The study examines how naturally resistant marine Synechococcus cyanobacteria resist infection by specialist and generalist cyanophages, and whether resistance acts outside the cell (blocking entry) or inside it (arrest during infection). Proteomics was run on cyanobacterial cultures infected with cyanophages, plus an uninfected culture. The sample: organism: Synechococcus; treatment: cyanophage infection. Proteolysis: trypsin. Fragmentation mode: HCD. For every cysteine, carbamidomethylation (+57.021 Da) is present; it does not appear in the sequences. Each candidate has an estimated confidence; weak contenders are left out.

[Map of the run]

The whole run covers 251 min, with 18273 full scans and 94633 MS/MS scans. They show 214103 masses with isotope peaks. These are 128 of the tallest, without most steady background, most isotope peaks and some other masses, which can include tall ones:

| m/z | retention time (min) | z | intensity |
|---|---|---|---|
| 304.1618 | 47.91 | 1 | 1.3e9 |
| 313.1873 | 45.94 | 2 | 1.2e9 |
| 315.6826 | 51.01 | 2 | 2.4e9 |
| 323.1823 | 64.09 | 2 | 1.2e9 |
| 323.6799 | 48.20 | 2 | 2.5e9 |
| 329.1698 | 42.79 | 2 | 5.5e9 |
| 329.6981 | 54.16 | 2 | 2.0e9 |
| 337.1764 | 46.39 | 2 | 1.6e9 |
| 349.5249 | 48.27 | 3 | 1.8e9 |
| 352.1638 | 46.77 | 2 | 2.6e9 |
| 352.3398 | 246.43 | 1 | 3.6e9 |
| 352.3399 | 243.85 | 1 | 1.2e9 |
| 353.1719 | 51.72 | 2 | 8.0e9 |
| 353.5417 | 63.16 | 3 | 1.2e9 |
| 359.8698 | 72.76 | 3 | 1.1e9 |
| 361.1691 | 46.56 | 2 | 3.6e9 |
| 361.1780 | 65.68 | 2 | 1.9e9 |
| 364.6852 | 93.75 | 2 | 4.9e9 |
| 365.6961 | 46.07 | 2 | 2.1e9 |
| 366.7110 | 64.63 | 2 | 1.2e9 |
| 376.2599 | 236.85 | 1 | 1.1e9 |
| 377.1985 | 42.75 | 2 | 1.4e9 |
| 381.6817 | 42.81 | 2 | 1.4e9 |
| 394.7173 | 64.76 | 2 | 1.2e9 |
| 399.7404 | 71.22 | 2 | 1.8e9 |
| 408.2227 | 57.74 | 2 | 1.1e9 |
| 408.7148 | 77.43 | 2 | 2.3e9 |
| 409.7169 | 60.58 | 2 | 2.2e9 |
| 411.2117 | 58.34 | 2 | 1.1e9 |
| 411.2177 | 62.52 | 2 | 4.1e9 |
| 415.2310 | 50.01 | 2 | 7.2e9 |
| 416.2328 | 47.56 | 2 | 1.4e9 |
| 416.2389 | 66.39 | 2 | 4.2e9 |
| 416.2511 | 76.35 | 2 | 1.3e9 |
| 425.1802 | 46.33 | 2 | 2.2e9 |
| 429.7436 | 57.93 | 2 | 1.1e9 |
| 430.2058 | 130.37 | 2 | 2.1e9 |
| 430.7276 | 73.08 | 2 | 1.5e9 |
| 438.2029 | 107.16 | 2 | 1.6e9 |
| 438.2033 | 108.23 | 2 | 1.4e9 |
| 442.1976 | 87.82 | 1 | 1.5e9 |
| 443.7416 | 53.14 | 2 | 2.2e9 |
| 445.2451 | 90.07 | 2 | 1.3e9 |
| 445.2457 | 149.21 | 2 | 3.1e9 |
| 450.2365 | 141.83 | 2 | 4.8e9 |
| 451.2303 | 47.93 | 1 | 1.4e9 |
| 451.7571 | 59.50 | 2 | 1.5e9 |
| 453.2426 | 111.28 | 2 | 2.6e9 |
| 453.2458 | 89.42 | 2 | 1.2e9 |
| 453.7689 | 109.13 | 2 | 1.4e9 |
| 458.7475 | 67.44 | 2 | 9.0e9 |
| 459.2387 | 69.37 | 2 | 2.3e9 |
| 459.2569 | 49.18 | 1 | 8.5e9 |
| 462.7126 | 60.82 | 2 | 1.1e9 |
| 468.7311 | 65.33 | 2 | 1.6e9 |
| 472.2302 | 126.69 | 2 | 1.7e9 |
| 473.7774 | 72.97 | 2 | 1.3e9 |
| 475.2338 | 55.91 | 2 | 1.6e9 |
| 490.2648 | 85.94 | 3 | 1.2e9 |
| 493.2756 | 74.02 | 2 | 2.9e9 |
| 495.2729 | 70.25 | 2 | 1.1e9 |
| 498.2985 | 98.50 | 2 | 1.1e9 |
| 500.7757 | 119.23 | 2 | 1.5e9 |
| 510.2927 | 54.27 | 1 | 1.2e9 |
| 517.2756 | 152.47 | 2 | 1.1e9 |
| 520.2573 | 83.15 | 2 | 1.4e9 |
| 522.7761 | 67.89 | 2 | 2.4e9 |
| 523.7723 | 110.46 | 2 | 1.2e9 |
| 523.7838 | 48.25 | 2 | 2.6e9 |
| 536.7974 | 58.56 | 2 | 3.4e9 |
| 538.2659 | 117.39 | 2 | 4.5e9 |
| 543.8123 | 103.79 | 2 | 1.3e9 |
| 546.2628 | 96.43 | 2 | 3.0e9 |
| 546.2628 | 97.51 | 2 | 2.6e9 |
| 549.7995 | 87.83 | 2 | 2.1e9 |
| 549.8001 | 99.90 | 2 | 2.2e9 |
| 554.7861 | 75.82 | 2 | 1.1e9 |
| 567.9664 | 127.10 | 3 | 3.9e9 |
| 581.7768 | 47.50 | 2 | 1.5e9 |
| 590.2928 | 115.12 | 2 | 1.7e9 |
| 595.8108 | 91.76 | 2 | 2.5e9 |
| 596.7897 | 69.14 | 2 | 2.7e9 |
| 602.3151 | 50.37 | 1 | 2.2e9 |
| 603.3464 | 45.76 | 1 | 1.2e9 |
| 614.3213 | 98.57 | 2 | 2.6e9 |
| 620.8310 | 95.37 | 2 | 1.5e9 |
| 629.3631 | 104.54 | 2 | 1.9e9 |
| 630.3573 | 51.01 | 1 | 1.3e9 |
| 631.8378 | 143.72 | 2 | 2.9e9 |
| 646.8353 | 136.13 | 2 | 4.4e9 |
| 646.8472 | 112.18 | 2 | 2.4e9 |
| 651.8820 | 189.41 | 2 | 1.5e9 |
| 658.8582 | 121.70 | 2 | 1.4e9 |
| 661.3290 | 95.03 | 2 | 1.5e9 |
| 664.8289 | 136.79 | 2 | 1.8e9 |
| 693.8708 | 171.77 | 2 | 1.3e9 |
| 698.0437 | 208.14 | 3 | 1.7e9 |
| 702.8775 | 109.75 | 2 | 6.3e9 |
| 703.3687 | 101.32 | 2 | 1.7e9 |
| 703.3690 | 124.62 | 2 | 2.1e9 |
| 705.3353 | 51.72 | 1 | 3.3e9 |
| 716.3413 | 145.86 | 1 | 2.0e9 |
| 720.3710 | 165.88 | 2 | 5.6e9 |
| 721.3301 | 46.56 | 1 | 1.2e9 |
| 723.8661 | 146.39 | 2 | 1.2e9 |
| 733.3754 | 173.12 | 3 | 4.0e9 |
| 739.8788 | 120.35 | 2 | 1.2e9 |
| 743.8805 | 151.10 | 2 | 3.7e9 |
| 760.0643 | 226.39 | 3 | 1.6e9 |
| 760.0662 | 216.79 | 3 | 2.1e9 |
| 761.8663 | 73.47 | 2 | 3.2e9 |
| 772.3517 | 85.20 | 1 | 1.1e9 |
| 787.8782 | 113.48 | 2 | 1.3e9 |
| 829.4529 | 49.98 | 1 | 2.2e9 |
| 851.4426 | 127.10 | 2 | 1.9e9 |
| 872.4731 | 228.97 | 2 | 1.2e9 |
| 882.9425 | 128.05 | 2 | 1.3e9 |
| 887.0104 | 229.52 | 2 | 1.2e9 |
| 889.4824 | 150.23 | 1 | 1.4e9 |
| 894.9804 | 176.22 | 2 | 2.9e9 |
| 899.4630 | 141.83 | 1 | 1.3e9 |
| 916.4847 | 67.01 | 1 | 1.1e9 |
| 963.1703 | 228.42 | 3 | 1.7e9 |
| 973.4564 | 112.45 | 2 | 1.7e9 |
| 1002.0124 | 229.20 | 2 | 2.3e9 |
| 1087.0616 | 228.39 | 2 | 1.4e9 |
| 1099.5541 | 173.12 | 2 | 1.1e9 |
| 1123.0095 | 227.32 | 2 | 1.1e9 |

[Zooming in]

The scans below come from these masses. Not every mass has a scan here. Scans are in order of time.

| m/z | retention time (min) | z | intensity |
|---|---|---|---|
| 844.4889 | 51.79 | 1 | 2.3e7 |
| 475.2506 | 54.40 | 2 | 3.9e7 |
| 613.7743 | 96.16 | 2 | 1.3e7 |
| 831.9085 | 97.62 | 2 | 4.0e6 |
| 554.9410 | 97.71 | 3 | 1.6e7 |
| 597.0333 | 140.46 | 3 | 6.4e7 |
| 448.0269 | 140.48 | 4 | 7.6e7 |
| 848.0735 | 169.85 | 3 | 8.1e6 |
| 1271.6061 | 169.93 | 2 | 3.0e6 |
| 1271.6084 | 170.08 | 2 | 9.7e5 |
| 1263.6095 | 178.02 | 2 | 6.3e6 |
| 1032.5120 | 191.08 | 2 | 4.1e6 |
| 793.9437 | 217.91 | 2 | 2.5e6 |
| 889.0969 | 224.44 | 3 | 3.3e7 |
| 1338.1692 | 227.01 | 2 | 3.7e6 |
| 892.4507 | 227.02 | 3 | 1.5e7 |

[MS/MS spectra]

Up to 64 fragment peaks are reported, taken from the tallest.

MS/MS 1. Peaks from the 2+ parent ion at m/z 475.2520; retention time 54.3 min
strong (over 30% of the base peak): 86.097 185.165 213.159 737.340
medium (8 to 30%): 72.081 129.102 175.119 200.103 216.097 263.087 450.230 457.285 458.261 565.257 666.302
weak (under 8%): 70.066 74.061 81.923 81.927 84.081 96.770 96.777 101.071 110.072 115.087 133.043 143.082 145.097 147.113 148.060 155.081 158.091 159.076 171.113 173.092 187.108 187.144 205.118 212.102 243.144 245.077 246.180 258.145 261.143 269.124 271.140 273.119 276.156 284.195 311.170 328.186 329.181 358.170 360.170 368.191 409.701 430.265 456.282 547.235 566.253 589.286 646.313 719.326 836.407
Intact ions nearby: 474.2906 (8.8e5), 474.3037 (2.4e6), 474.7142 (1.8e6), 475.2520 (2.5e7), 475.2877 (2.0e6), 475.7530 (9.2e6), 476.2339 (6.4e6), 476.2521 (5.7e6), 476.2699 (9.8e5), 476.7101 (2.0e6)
What each peak is: y1 = 175.119; y4 = 450.230; y5 = 565.257; y6 = 666.302; y7 = 737.340; y8 = 836.407; b2 = 213.159; b3 = 284.195; y1-NH3 = 158.091; y7-H2O = 719.326; y7-H2O++ = 360.170; y8-H2O++ = 409.701; a2 = 185.165; internal AT-CO = 145.097; internal AT-H2O = 155.081; internal VA = 171.113; internal AT = 173.092; imm. V = 72.081; imm. T = 74.061; imm. L/I = 86.097
Peptide call: LVATN[Deamidated]STSR 75%; IVATN[Deamidated]STSR 25%

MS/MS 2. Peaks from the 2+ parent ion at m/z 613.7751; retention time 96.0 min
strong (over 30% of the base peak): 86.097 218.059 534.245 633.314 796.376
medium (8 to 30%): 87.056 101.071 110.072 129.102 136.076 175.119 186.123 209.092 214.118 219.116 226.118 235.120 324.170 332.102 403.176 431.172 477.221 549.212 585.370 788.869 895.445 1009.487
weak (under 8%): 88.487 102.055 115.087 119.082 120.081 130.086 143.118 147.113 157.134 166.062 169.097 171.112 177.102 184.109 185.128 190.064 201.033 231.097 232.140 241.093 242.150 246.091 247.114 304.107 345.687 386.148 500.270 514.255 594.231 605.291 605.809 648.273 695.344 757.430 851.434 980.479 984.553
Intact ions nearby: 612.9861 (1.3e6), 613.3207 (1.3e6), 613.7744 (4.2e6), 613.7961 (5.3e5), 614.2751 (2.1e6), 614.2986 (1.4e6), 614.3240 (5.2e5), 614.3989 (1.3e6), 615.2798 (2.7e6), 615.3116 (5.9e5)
What each peak is: y1 = 175.119; y2 = 232.140; y5 = 477.221; y6 = 534.245; y7 = 633.314; y8 = 796.376; y9 = 895.445; y10 = 1009.487; b2 = 218.059; b3 = 332.102; b4 = 431.172; b5 = 594.231; y4-NH3 = 403.176; a2 = 190.064; a3 = 304.107; internal NV-CO = 186.123; internal NV = 214.118; internal GGM = 246.091; imm. N = 87.056; imm. Y = 136.076
Peptide call: GCNVYVGGGMGR 99%

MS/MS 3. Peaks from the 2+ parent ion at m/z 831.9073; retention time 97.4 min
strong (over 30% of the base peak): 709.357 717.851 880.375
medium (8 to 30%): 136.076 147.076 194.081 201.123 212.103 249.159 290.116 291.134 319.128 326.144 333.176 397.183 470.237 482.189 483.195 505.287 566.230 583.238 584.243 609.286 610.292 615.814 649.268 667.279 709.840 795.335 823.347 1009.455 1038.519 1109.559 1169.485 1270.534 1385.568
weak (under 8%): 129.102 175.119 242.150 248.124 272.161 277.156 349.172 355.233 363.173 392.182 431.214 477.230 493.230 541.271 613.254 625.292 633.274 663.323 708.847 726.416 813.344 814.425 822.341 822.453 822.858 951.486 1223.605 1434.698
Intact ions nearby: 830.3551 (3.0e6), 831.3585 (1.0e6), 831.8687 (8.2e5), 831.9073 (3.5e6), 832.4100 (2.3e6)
What each peak is: y3 = 333.176; y4 = 470.237; y5 = 541.271; y7 = 709.357; y8 = 822.453; y9 = 951.486; y10 = 1038.519; y11 = 1109.559; y12 = 1223.605; y14 = 1434.698; y14++ = 717.851; b6 = 625.292; y14-H2O++ = 708.847; b8-H2O = 823.347; a2 = 201.123; internal PNN = 326.144; internal PNNA = 397.183; internal PAAHK = 505.287; internal PNNASE = 613.254
Peptide call: DLPNNASEIPAAHKGE 99%

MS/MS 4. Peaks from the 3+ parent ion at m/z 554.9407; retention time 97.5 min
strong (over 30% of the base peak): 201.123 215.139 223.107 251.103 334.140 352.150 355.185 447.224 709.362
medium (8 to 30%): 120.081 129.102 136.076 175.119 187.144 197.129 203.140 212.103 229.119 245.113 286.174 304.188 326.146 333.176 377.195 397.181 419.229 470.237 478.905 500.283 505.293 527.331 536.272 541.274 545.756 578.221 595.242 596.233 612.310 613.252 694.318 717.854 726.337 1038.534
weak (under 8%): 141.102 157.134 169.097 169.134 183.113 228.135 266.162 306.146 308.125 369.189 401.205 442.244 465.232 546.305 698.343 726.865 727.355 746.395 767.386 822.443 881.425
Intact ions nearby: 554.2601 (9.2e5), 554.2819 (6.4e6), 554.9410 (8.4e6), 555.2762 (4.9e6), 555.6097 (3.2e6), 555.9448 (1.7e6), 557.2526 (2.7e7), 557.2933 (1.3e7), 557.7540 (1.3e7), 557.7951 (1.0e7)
The same neutral mass as scan 3, at another charge and at about the same time. Shared peaks include scan 3's y3, y4, y5, y7, y8, y10 and y14++.
What each peak is: y3 = 333.176; y4 = 470.237; y5 = 541.274; y6 = 612.310; y7 = 709.362; y7++ = 355.185; y8 = 822.443; y10 = 1038.534; y14++ = 717.854; y14+++ = 478.905; b2 = 229.119; b7-H2O = 694.318; a2 = 201.123; internal PNN = 326.146; internal PAAH = 377.195; internal PNNA = 397.181; internal ASEI = 401.205; internal PAAHK = 505.293
Peptide call: DLPNNASEIPAAHKGE 99%

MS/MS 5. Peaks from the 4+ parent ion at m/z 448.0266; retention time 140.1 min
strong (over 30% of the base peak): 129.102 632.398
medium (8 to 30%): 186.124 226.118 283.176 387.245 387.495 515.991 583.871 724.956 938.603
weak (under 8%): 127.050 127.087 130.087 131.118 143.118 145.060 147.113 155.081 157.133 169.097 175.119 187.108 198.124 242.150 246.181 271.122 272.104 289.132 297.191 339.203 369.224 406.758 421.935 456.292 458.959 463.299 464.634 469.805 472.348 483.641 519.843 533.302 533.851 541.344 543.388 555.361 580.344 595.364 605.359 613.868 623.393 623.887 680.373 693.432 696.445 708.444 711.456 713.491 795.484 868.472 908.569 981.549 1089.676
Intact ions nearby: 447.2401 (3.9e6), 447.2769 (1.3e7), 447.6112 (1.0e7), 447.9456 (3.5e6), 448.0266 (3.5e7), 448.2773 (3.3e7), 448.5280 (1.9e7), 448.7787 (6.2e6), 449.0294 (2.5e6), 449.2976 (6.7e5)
What each peak is: y1 = 175.119; y7++ = 406.758; y8++ = 463.299; y9++ = 519.843; y10++ = 555.361; y11++ = 583.871; y12++ = 632.398; y12+++ = 421.935; y13++ = 696.445; y13+++ = 464.634; y14++ = 724.956; y14+++ = 483.641; y15+++ = 515.991; y15++++ = 387.245; b2 = 145.060; b8 = 680.373; y5-NH3 = 595.364; y6-NH3 = 708.444; y7-NH3 = 795.484; y8-NH3 = 908.569; y12-H2O++ = 623.393; y12-NH3++ = 623.887; b2-H2O = 127.050; b3-H2O = 226.118; b13-H2O++ = 580.344; internal PG-CO = 127.087; internal PG = 155.081; internal PA = 169.097; internal GK = 186.124; internal SV = 187.108; internal GAL = 242.150; internal PGK = 283.176; internal PGAL = 339.203; y15++++ isotope = 387.495
Peptide call: GSVPGKPGALLSIR[Methyl]PAVR 40%

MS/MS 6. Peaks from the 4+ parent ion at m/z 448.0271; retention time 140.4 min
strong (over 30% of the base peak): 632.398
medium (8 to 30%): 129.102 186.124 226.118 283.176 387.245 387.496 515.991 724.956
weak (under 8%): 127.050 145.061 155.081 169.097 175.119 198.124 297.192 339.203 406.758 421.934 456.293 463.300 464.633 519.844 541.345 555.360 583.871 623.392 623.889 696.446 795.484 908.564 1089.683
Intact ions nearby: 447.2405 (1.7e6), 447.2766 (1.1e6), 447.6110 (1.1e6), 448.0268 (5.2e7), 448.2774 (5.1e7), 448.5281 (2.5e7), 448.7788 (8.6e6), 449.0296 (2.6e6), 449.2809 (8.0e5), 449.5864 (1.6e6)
What each peak is: y1 = 175.119; y7++ = 406.758; y8++ = 463.300; y9++ = 519.844; y10++ = 555.360; y11++ = 583.871; y12++ = 632.398; y12+++ = 421.934; y13++ = 696.446; y13+++ = 464.633; y14++ = 724.956; y15+++ = 515.991; y15++++ = 387.245; b2 = 145.061; y7-NH3 = 795.484; y8-NH3 = 908.564; y12-H2O++ = 623.392; y12-NH3++ = 623.889; b2-H2O = 127.050; b3-H2O = 226.118; internal PG = 155.081; internal PA = 169.097; internal GK = 186.124; internal PGK = 283.176; internal PGAL = 339.203; y15++++ isotope = 387.496
Peptide call: GSVPGKPGALLSIR[Methyl]PAVR 35%

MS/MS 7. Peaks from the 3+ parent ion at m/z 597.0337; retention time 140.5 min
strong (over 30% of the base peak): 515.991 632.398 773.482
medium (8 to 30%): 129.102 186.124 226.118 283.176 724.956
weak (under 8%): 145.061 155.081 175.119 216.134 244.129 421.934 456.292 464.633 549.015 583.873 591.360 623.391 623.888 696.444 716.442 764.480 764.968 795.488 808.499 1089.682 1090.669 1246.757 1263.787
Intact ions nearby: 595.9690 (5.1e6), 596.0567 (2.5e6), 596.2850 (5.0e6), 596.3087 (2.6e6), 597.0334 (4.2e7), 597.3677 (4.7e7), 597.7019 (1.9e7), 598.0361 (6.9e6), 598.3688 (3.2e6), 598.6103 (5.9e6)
What each peak is: no assignments
Peptide call: unassigned

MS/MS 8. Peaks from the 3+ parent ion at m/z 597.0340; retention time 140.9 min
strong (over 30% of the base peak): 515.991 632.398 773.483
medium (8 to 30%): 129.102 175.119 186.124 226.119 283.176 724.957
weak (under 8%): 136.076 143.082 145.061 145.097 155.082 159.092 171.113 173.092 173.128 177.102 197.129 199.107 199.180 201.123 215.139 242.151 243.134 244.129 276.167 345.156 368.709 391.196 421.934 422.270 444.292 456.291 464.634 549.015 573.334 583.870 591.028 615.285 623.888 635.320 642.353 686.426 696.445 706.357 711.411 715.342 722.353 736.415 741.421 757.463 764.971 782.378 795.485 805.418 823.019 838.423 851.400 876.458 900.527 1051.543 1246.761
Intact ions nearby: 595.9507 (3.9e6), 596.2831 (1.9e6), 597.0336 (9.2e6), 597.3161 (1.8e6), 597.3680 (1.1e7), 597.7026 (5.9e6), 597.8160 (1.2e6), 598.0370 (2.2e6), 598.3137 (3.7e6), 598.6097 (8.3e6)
What each peak is: y1 = 175.119; y11++ = 583.870; y12++ = 632.398; y13++ = 696.445; y14++ = 724.957; y15++ = 773.483; y15+++ = 515.991; y16++ = 823.019; y16+++ = 549.015; b2 = 145.061; b3 = 244.129; y7-NH3 = 795.485; y12-NH3 = 1246.761; y12-NH3++ = 623.888; y15-NH3++ = 764.971; b3-H2O = 226.119; parent-H2O+++ = 591.028; internal PG = 155.082; internal AV = 171.113; internal LS-CO = 173.128; internal GK = 186.124; internal VP = 197.129; internal LS = 201.123; internal GAL = 242.151; internal PGK = 283.176
Peptide call: GSVPGKPGALLSIR[Methyl]PAVR 35%

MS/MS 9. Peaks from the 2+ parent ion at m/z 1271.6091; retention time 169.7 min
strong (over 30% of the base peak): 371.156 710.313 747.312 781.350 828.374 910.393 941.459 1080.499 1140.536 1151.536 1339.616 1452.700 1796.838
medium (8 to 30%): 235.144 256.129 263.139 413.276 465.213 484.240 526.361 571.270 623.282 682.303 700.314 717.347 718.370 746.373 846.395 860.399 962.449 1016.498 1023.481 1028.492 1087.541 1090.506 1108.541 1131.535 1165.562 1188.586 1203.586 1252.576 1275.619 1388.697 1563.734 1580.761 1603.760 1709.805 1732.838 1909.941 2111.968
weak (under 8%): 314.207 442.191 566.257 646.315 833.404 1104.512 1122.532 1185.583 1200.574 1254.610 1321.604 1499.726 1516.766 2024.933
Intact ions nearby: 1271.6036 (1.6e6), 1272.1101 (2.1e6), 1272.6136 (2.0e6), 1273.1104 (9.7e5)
What each peak is: y4 = 465.213; y5 = 566.257; y6 = 623.282; y7 = 710.313; y8 = 781.350; y9 = 910.393; y10 = 1023.481; y11 = 1080.499; y12 = 1151.536; y13 = 1252.576; y14 = 1339.616; y15 = 1452.700; y16 = 1580.761; y17 = 1709.805; y18 = 1796.838; y20 = 2024.933; y23++ = 1140.536; b2 = 263.139; b7 = 746.373; b8 = 833.404; b9 = 962.449; b10 = 1090.506; b11 = 1203.586; y7-CH4SO = 646.315; y11-CH4SO = 1016.498; y12-CH4SO = 1087.541; y13-CH4SO = 1188.586; y14-CH4SO = 1275.619; y14-H2O = 1321.604; y15-CH4SO = 1388.697; y16-CH4SO = 1516.766; y16-NH3 = 1563.734; y17-H2O++ = 846.395; y18-CH4SO = 1732.838; y23-CH4SO++ = 1108.541; y23-H2O++ = 1131.535; b11-H2O = 1185.583; a2 = 235.144; internal P[Oxidation]AA = 256.129; internal P[Oxidation]AAD = 371.156; internal P[Oxidation]AADL = 484.240; internal P[Oxidation]AADLS = 571.270
Peptide call: VYP[Oxidation]AADLSEQISTAGLEASGTGNM[Oxidation]K 65%

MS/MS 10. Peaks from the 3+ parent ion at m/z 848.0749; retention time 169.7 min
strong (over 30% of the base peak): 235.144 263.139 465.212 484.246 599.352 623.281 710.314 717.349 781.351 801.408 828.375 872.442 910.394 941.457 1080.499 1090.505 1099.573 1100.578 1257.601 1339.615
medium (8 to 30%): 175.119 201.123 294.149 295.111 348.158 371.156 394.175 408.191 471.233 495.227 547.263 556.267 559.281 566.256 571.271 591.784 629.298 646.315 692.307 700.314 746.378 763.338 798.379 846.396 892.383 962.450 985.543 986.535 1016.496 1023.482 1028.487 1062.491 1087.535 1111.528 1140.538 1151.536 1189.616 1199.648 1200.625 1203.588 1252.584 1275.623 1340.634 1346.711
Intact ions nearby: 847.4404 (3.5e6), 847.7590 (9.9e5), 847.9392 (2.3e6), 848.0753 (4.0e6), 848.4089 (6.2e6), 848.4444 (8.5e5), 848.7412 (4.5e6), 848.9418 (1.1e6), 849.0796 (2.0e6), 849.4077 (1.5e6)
What each peak is: y2 = 294.149; y3 = 408.191; y4 = 465.212; y5 = 566.256; y6 = 623.281; y7 = 710.314; y8 = 781.351; y9 = 910.394; y10 = 1023.482; y11 = 1080.499; y12 = 1151.536; y13 = 1252.584; y14 = 1339.615; y23++ = 1140.538; b2 = 263.139; b7 = 746.378; b9 = 962.450; b10 = 1090.505; b11 = 1203.588; y6-CH4SO = 559.281; y7-CH4SO = 646.315; y7-H2O = 692.307; y8-CH4SO = 717.349; y8-H2O = 763.338; y9-H2O = 892.383; y11-CH4SO = 1016.496; y11-H2O = 1062.491; y12-CH4SO = 1087.535; y14-CH4SO = 1275.623; y17-H2O++ = 846.396; a2 = 235.144; internal LS = 201.123; internal YP[Oxidation]A = 348.158; internal P[Oxidation]AAD = 371.156; internal P[Oxidation]AADLS = 571.271
Peptide call: VYP[Oxidation]AADLSEQISTAGLEASGTGNM[Oxidation]K 70%

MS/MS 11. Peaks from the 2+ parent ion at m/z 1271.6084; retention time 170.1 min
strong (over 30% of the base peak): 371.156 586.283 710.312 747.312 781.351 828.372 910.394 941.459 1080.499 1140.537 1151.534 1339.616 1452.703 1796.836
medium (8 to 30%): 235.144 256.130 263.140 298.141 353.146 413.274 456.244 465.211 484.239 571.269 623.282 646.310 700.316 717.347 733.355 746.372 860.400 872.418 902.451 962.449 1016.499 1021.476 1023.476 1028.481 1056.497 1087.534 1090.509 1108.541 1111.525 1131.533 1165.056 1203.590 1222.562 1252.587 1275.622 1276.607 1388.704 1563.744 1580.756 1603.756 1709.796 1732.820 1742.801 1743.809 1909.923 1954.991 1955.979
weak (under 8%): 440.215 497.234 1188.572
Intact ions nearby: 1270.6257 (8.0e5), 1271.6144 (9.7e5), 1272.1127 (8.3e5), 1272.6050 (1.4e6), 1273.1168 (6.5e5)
What each peak is: y4 = 465.211; y6 = 623.282; y7 = 710.312; y8 = 781.351; y9 = 910.394; y10 = 1023.476; y11 = 1080.499; y12 = 1151.534; y13 = 1252.587; y14 = 1339.616; y15 = 1452.703; y16 = 1580.756; y17 = 1709.796; y18 = 1796.836; y19 = 1909.923; y23++ = 1140.537; b2 = 263.140; b7 = 746.372; b9 = 962.449; b10 = 1090.509; b11 = 1203.590; y11-CH4SO = 1016.499; y12-CH4SO = 1087.534; y14-CH4SO = 1275.622; y15-CH4SO = 1388.704; y16-NH3 = 1563.744; y23-CH4SO++ = 1108.541; y23-H2O++ = 1131.533; a2 = 235.144; internal P[Oxidation]AA = 256.130; internal P[Oxidation]AAD = 371.156; internal P[Oxidation]AADL = 484.239; internal P[Oxidation]AADLS = 571.269
Peptide call: VYP[Oxidation]AADLSEQISTAGLEASGTGNM[Oxidation]K 65%

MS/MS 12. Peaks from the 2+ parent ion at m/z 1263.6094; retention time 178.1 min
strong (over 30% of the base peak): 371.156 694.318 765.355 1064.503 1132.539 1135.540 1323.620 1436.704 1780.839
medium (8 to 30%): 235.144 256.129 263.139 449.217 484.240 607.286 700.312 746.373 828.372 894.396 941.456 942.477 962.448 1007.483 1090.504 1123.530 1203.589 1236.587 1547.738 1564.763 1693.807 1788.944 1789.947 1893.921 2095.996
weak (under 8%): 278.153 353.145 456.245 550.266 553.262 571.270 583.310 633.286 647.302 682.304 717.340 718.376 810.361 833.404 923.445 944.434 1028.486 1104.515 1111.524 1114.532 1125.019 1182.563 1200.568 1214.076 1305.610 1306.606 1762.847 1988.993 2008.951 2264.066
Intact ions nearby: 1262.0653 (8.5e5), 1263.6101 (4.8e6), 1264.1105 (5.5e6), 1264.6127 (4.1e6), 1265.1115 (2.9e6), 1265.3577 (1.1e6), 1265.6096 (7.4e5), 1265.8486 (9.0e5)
What each peak is: y2 = 278.153; y4 = 449.217; y5 = 550.266; y6 = 607.286; y7 = 694.318; y8 = 765.355; y9 = 894.396; y10 = 1007.483; y11 = 1064.503; y12 = 1135.540; y13 = 1236.587; y14 = 1323.620; y15 = 1436.704; y16 = 1564.763; y17 = 1693.807; y18 = 1780.839; y19 = 1893.921; y20 = 2008.951; y23 = 2264.066; y23++ = 1132.539; y24++ = 1214.076; b2 = 263.139; b6 = 633.286; b7 = 746.373; b8 = 833.404; b9 = 962.448; b10 = 1090.504; b11 = 1203.589; y14-H2O = 1305.610; y16-NH3 = 1547.738; y23-H2O++ = 1123.530; b9-H2O = 944.434; a2 = 235.144; a7 = 718.376; internal P[Oxidation]AA = 256.129; internal P[Oxidation]AAD = 371.156; internal P[Oxidation]AADL = 484.240; internal P[Oxidation]AADLS = 571.270; y14-H2O isotope = 1306.606
Peptide call: VYP[Oxidation]AADLSEQISTAGLEASGTGNMK 70%

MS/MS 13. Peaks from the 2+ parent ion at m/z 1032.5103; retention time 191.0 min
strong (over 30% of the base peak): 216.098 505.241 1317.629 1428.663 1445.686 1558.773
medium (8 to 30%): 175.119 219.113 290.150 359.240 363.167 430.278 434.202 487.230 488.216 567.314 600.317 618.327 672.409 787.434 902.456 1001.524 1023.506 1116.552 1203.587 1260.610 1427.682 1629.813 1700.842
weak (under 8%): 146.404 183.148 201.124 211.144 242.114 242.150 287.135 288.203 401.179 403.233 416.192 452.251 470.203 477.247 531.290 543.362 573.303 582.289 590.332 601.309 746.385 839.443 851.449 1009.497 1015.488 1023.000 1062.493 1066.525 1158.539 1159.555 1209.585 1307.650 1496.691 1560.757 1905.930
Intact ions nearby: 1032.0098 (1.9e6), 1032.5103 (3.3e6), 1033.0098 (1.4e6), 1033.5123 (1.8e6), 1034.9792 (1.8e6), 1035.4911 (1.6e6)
What each peak is: y1 = 175.119; y2 = 288.203; y3 = 359.240; y4 = 430.278; y5 = 543.362; y6 = 672.409; y7 = 787.434; y8 = 902.456; y9 = 1001.524; y10 = 1116.552; y11 = 1203.587; y12 = 1260.610; y13 = 1317.629; b2 = 216.098; b3 = 363.167; b4 = 434.202; b5 = 505.241; b6 = 618.327; y14-H2O = 1428.663; b4-H2O = 416.192; b5-H2O = 487.230; b5-NH3 = 488.216; b6-H2O = 600.317; a5 = 477.247; a6 = 590.332; internal FA = 219.113; internal FAA = 290.150; internal FAAL = 403.233
Peptide call: SQFAALEGGSDVDDELAALR 90%

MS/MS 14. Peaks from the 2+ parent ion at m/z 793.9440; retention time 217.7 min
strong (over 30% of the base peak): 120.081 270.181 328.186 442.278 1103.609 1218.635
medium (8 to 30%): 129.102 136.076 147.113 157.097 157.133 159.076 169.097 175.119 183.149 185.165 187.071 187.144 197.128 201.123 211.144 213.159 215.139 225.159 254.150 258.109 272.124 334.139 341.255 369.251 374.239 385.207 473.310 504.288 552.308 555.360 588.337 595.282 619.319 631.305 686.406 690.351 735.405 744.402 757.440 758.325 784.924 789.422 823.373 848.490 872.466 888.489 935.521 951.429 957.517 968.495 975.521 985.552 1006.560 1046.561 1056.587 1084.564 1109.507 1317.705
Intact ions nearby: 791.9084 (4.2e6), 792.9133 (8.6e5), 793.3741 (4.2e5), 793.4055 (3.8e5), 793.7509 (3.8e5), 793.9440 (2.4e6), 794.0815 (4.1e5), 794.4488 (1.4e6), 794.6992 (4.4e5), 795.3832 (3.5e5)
What each peak is: y1 = 147.113; y3 = 374.239; y4 = 473.310; y5 = 588.337; y6 = 735.405; y7 = 848.490; y8 = 935.521; y9 = 1006.560; y10 = 1103.609; y10++ = 552.308; y11 = 1218.635; y12 = 1317.705; b2 = 157.097; b3 = 270.181; b4 = 369.251; a2 = 129.102; a4 = 341.255; internal AS = 159.076; internal PA = 169.097; internal VL-CO = 185.165; internal SL = 201.123; internal VL = 213.159; internal LVD = 328.186; internal PASLFD = 631.305; imm. F = 120.081
Peptide call: GVLVDPASLFDVQVK 99%

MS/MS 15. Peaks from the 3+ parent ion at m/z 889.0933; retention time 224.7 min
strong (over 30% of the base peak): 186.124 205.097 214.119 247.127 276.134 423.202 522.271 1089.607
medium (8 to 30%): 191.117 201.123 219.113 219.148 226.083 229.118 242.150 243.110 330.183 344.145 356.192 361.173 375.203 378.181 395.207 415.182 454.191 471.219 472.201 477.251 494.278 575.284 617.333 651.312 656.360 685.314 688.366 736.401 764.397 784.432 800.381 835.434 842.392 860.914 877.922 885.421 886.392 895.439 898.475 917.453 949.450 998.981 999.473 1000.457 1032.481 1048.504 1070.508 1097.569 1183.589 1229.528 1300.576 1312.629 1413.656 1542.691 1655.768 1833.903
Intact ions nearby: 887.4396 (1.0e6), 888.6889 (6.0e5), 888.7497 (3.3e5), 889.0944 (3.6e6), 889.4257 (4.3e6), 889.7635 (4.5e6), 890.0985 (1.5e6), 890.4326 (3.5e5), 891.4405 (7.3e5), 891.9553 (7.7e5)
What each peak is: no assignments
Peptide call: unidentified

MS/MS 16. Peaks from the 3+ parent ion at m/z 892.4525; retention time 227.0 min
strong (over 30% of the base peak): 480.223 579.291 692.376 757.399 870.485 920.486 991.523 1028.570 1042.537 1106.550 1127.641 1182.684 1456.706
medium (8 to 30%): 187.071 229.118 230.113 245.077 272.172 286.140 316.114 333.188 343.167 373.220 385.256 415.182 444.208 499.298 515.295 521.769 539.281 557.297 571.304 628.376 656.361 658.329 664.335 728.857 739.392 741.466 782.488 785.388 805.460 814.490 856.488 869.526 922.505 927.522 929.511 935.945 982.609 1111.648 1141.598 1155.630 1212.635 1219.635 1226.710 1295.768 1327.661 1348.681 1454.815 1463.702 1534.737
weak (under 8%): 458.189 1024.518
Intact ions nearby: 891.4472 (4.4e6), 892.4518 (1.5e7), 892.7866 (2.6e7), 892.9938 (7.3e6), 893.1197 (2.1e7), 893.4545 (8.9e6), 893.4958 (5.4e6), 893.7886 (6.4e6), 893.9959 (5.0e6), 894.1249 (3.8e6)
What each peak is: y10 = 1106.550; y11 = 1219.635; y12 = 1348.681; y13 = 1463.702; y14 = 1534.737; b2 = 187.071; b9 = 927.522; b10 = 1042.537; b10++ = 521.769; b11 = 1141.598; b11++ = 571.304; b12 = 1212.635; b13 = 1327.661; b13++ = 664.335; b14 = 1456.706; b14++ = 728.857; b15++ = 785.388; y11-CH4SO = 1155.630; b10-H2O = 1024.518; internal N[Deamidated]VA = 286.140; internal ADE = 316.114; internal VADE = 415.182
Peptide call: EGDAKLTVLN[Deamidated]VADELEADLIVM[Oxidation]GSR 85%

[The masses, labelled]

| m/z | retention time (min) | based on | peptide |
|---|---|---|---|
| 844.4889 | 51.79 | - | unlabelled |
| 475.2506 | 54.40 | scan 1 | LVATN[Deamidated]STSR (I or L uncertain) |
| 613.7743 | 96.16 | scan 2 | GCNVYVGGGMGR |
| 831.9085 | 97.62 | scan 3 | DLPNNASEIPAAHKGE |
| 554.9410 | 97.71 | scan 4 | DLPNNASEIPAAHKGE |
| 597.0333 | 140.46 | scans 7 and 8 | GSVPGKPGALLSIR[Methyl]PAVR (only a guess) |
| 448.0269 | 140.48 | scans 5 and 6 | GSVPGKPGALLSIR[Methyl]PAVR (only a guess) |
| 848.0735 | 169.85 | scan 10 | VYP[Oxidation]AADLSEQISTAGLEASGTGNM[Oxidation]K (uncertain) |
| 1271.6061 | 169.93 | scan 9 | VYP[Oxidation]AADLSEQISTAGLEASGTGNM[Oxidation]K (uncertain) |
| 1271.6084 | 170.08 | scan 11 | VYP[Oxidation]AADLSEQISTAGLEASGTGNM[Oxidation]K (uncertain) |
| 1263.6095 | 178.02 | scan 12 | VYP[Oxidation]AADLSEQISTAGLEASGTGNMK (uncertain) |
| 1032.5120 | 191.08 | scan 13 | SQFAALEGGSDVDDELAALR |
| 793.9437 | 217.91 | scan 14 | GVLVDPASLFDVQVK |
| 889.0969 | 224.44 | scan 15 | unlabelled |
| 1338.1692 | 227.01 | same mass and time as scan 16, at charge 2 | EGDAKLTVLN[Deamidated]VADELEADLIVM[Oxidation]GSR |
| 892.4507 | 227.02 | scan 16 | EGDAKLTVLN[Deamidated]VADELEADLIVM[Oxidation]GSR |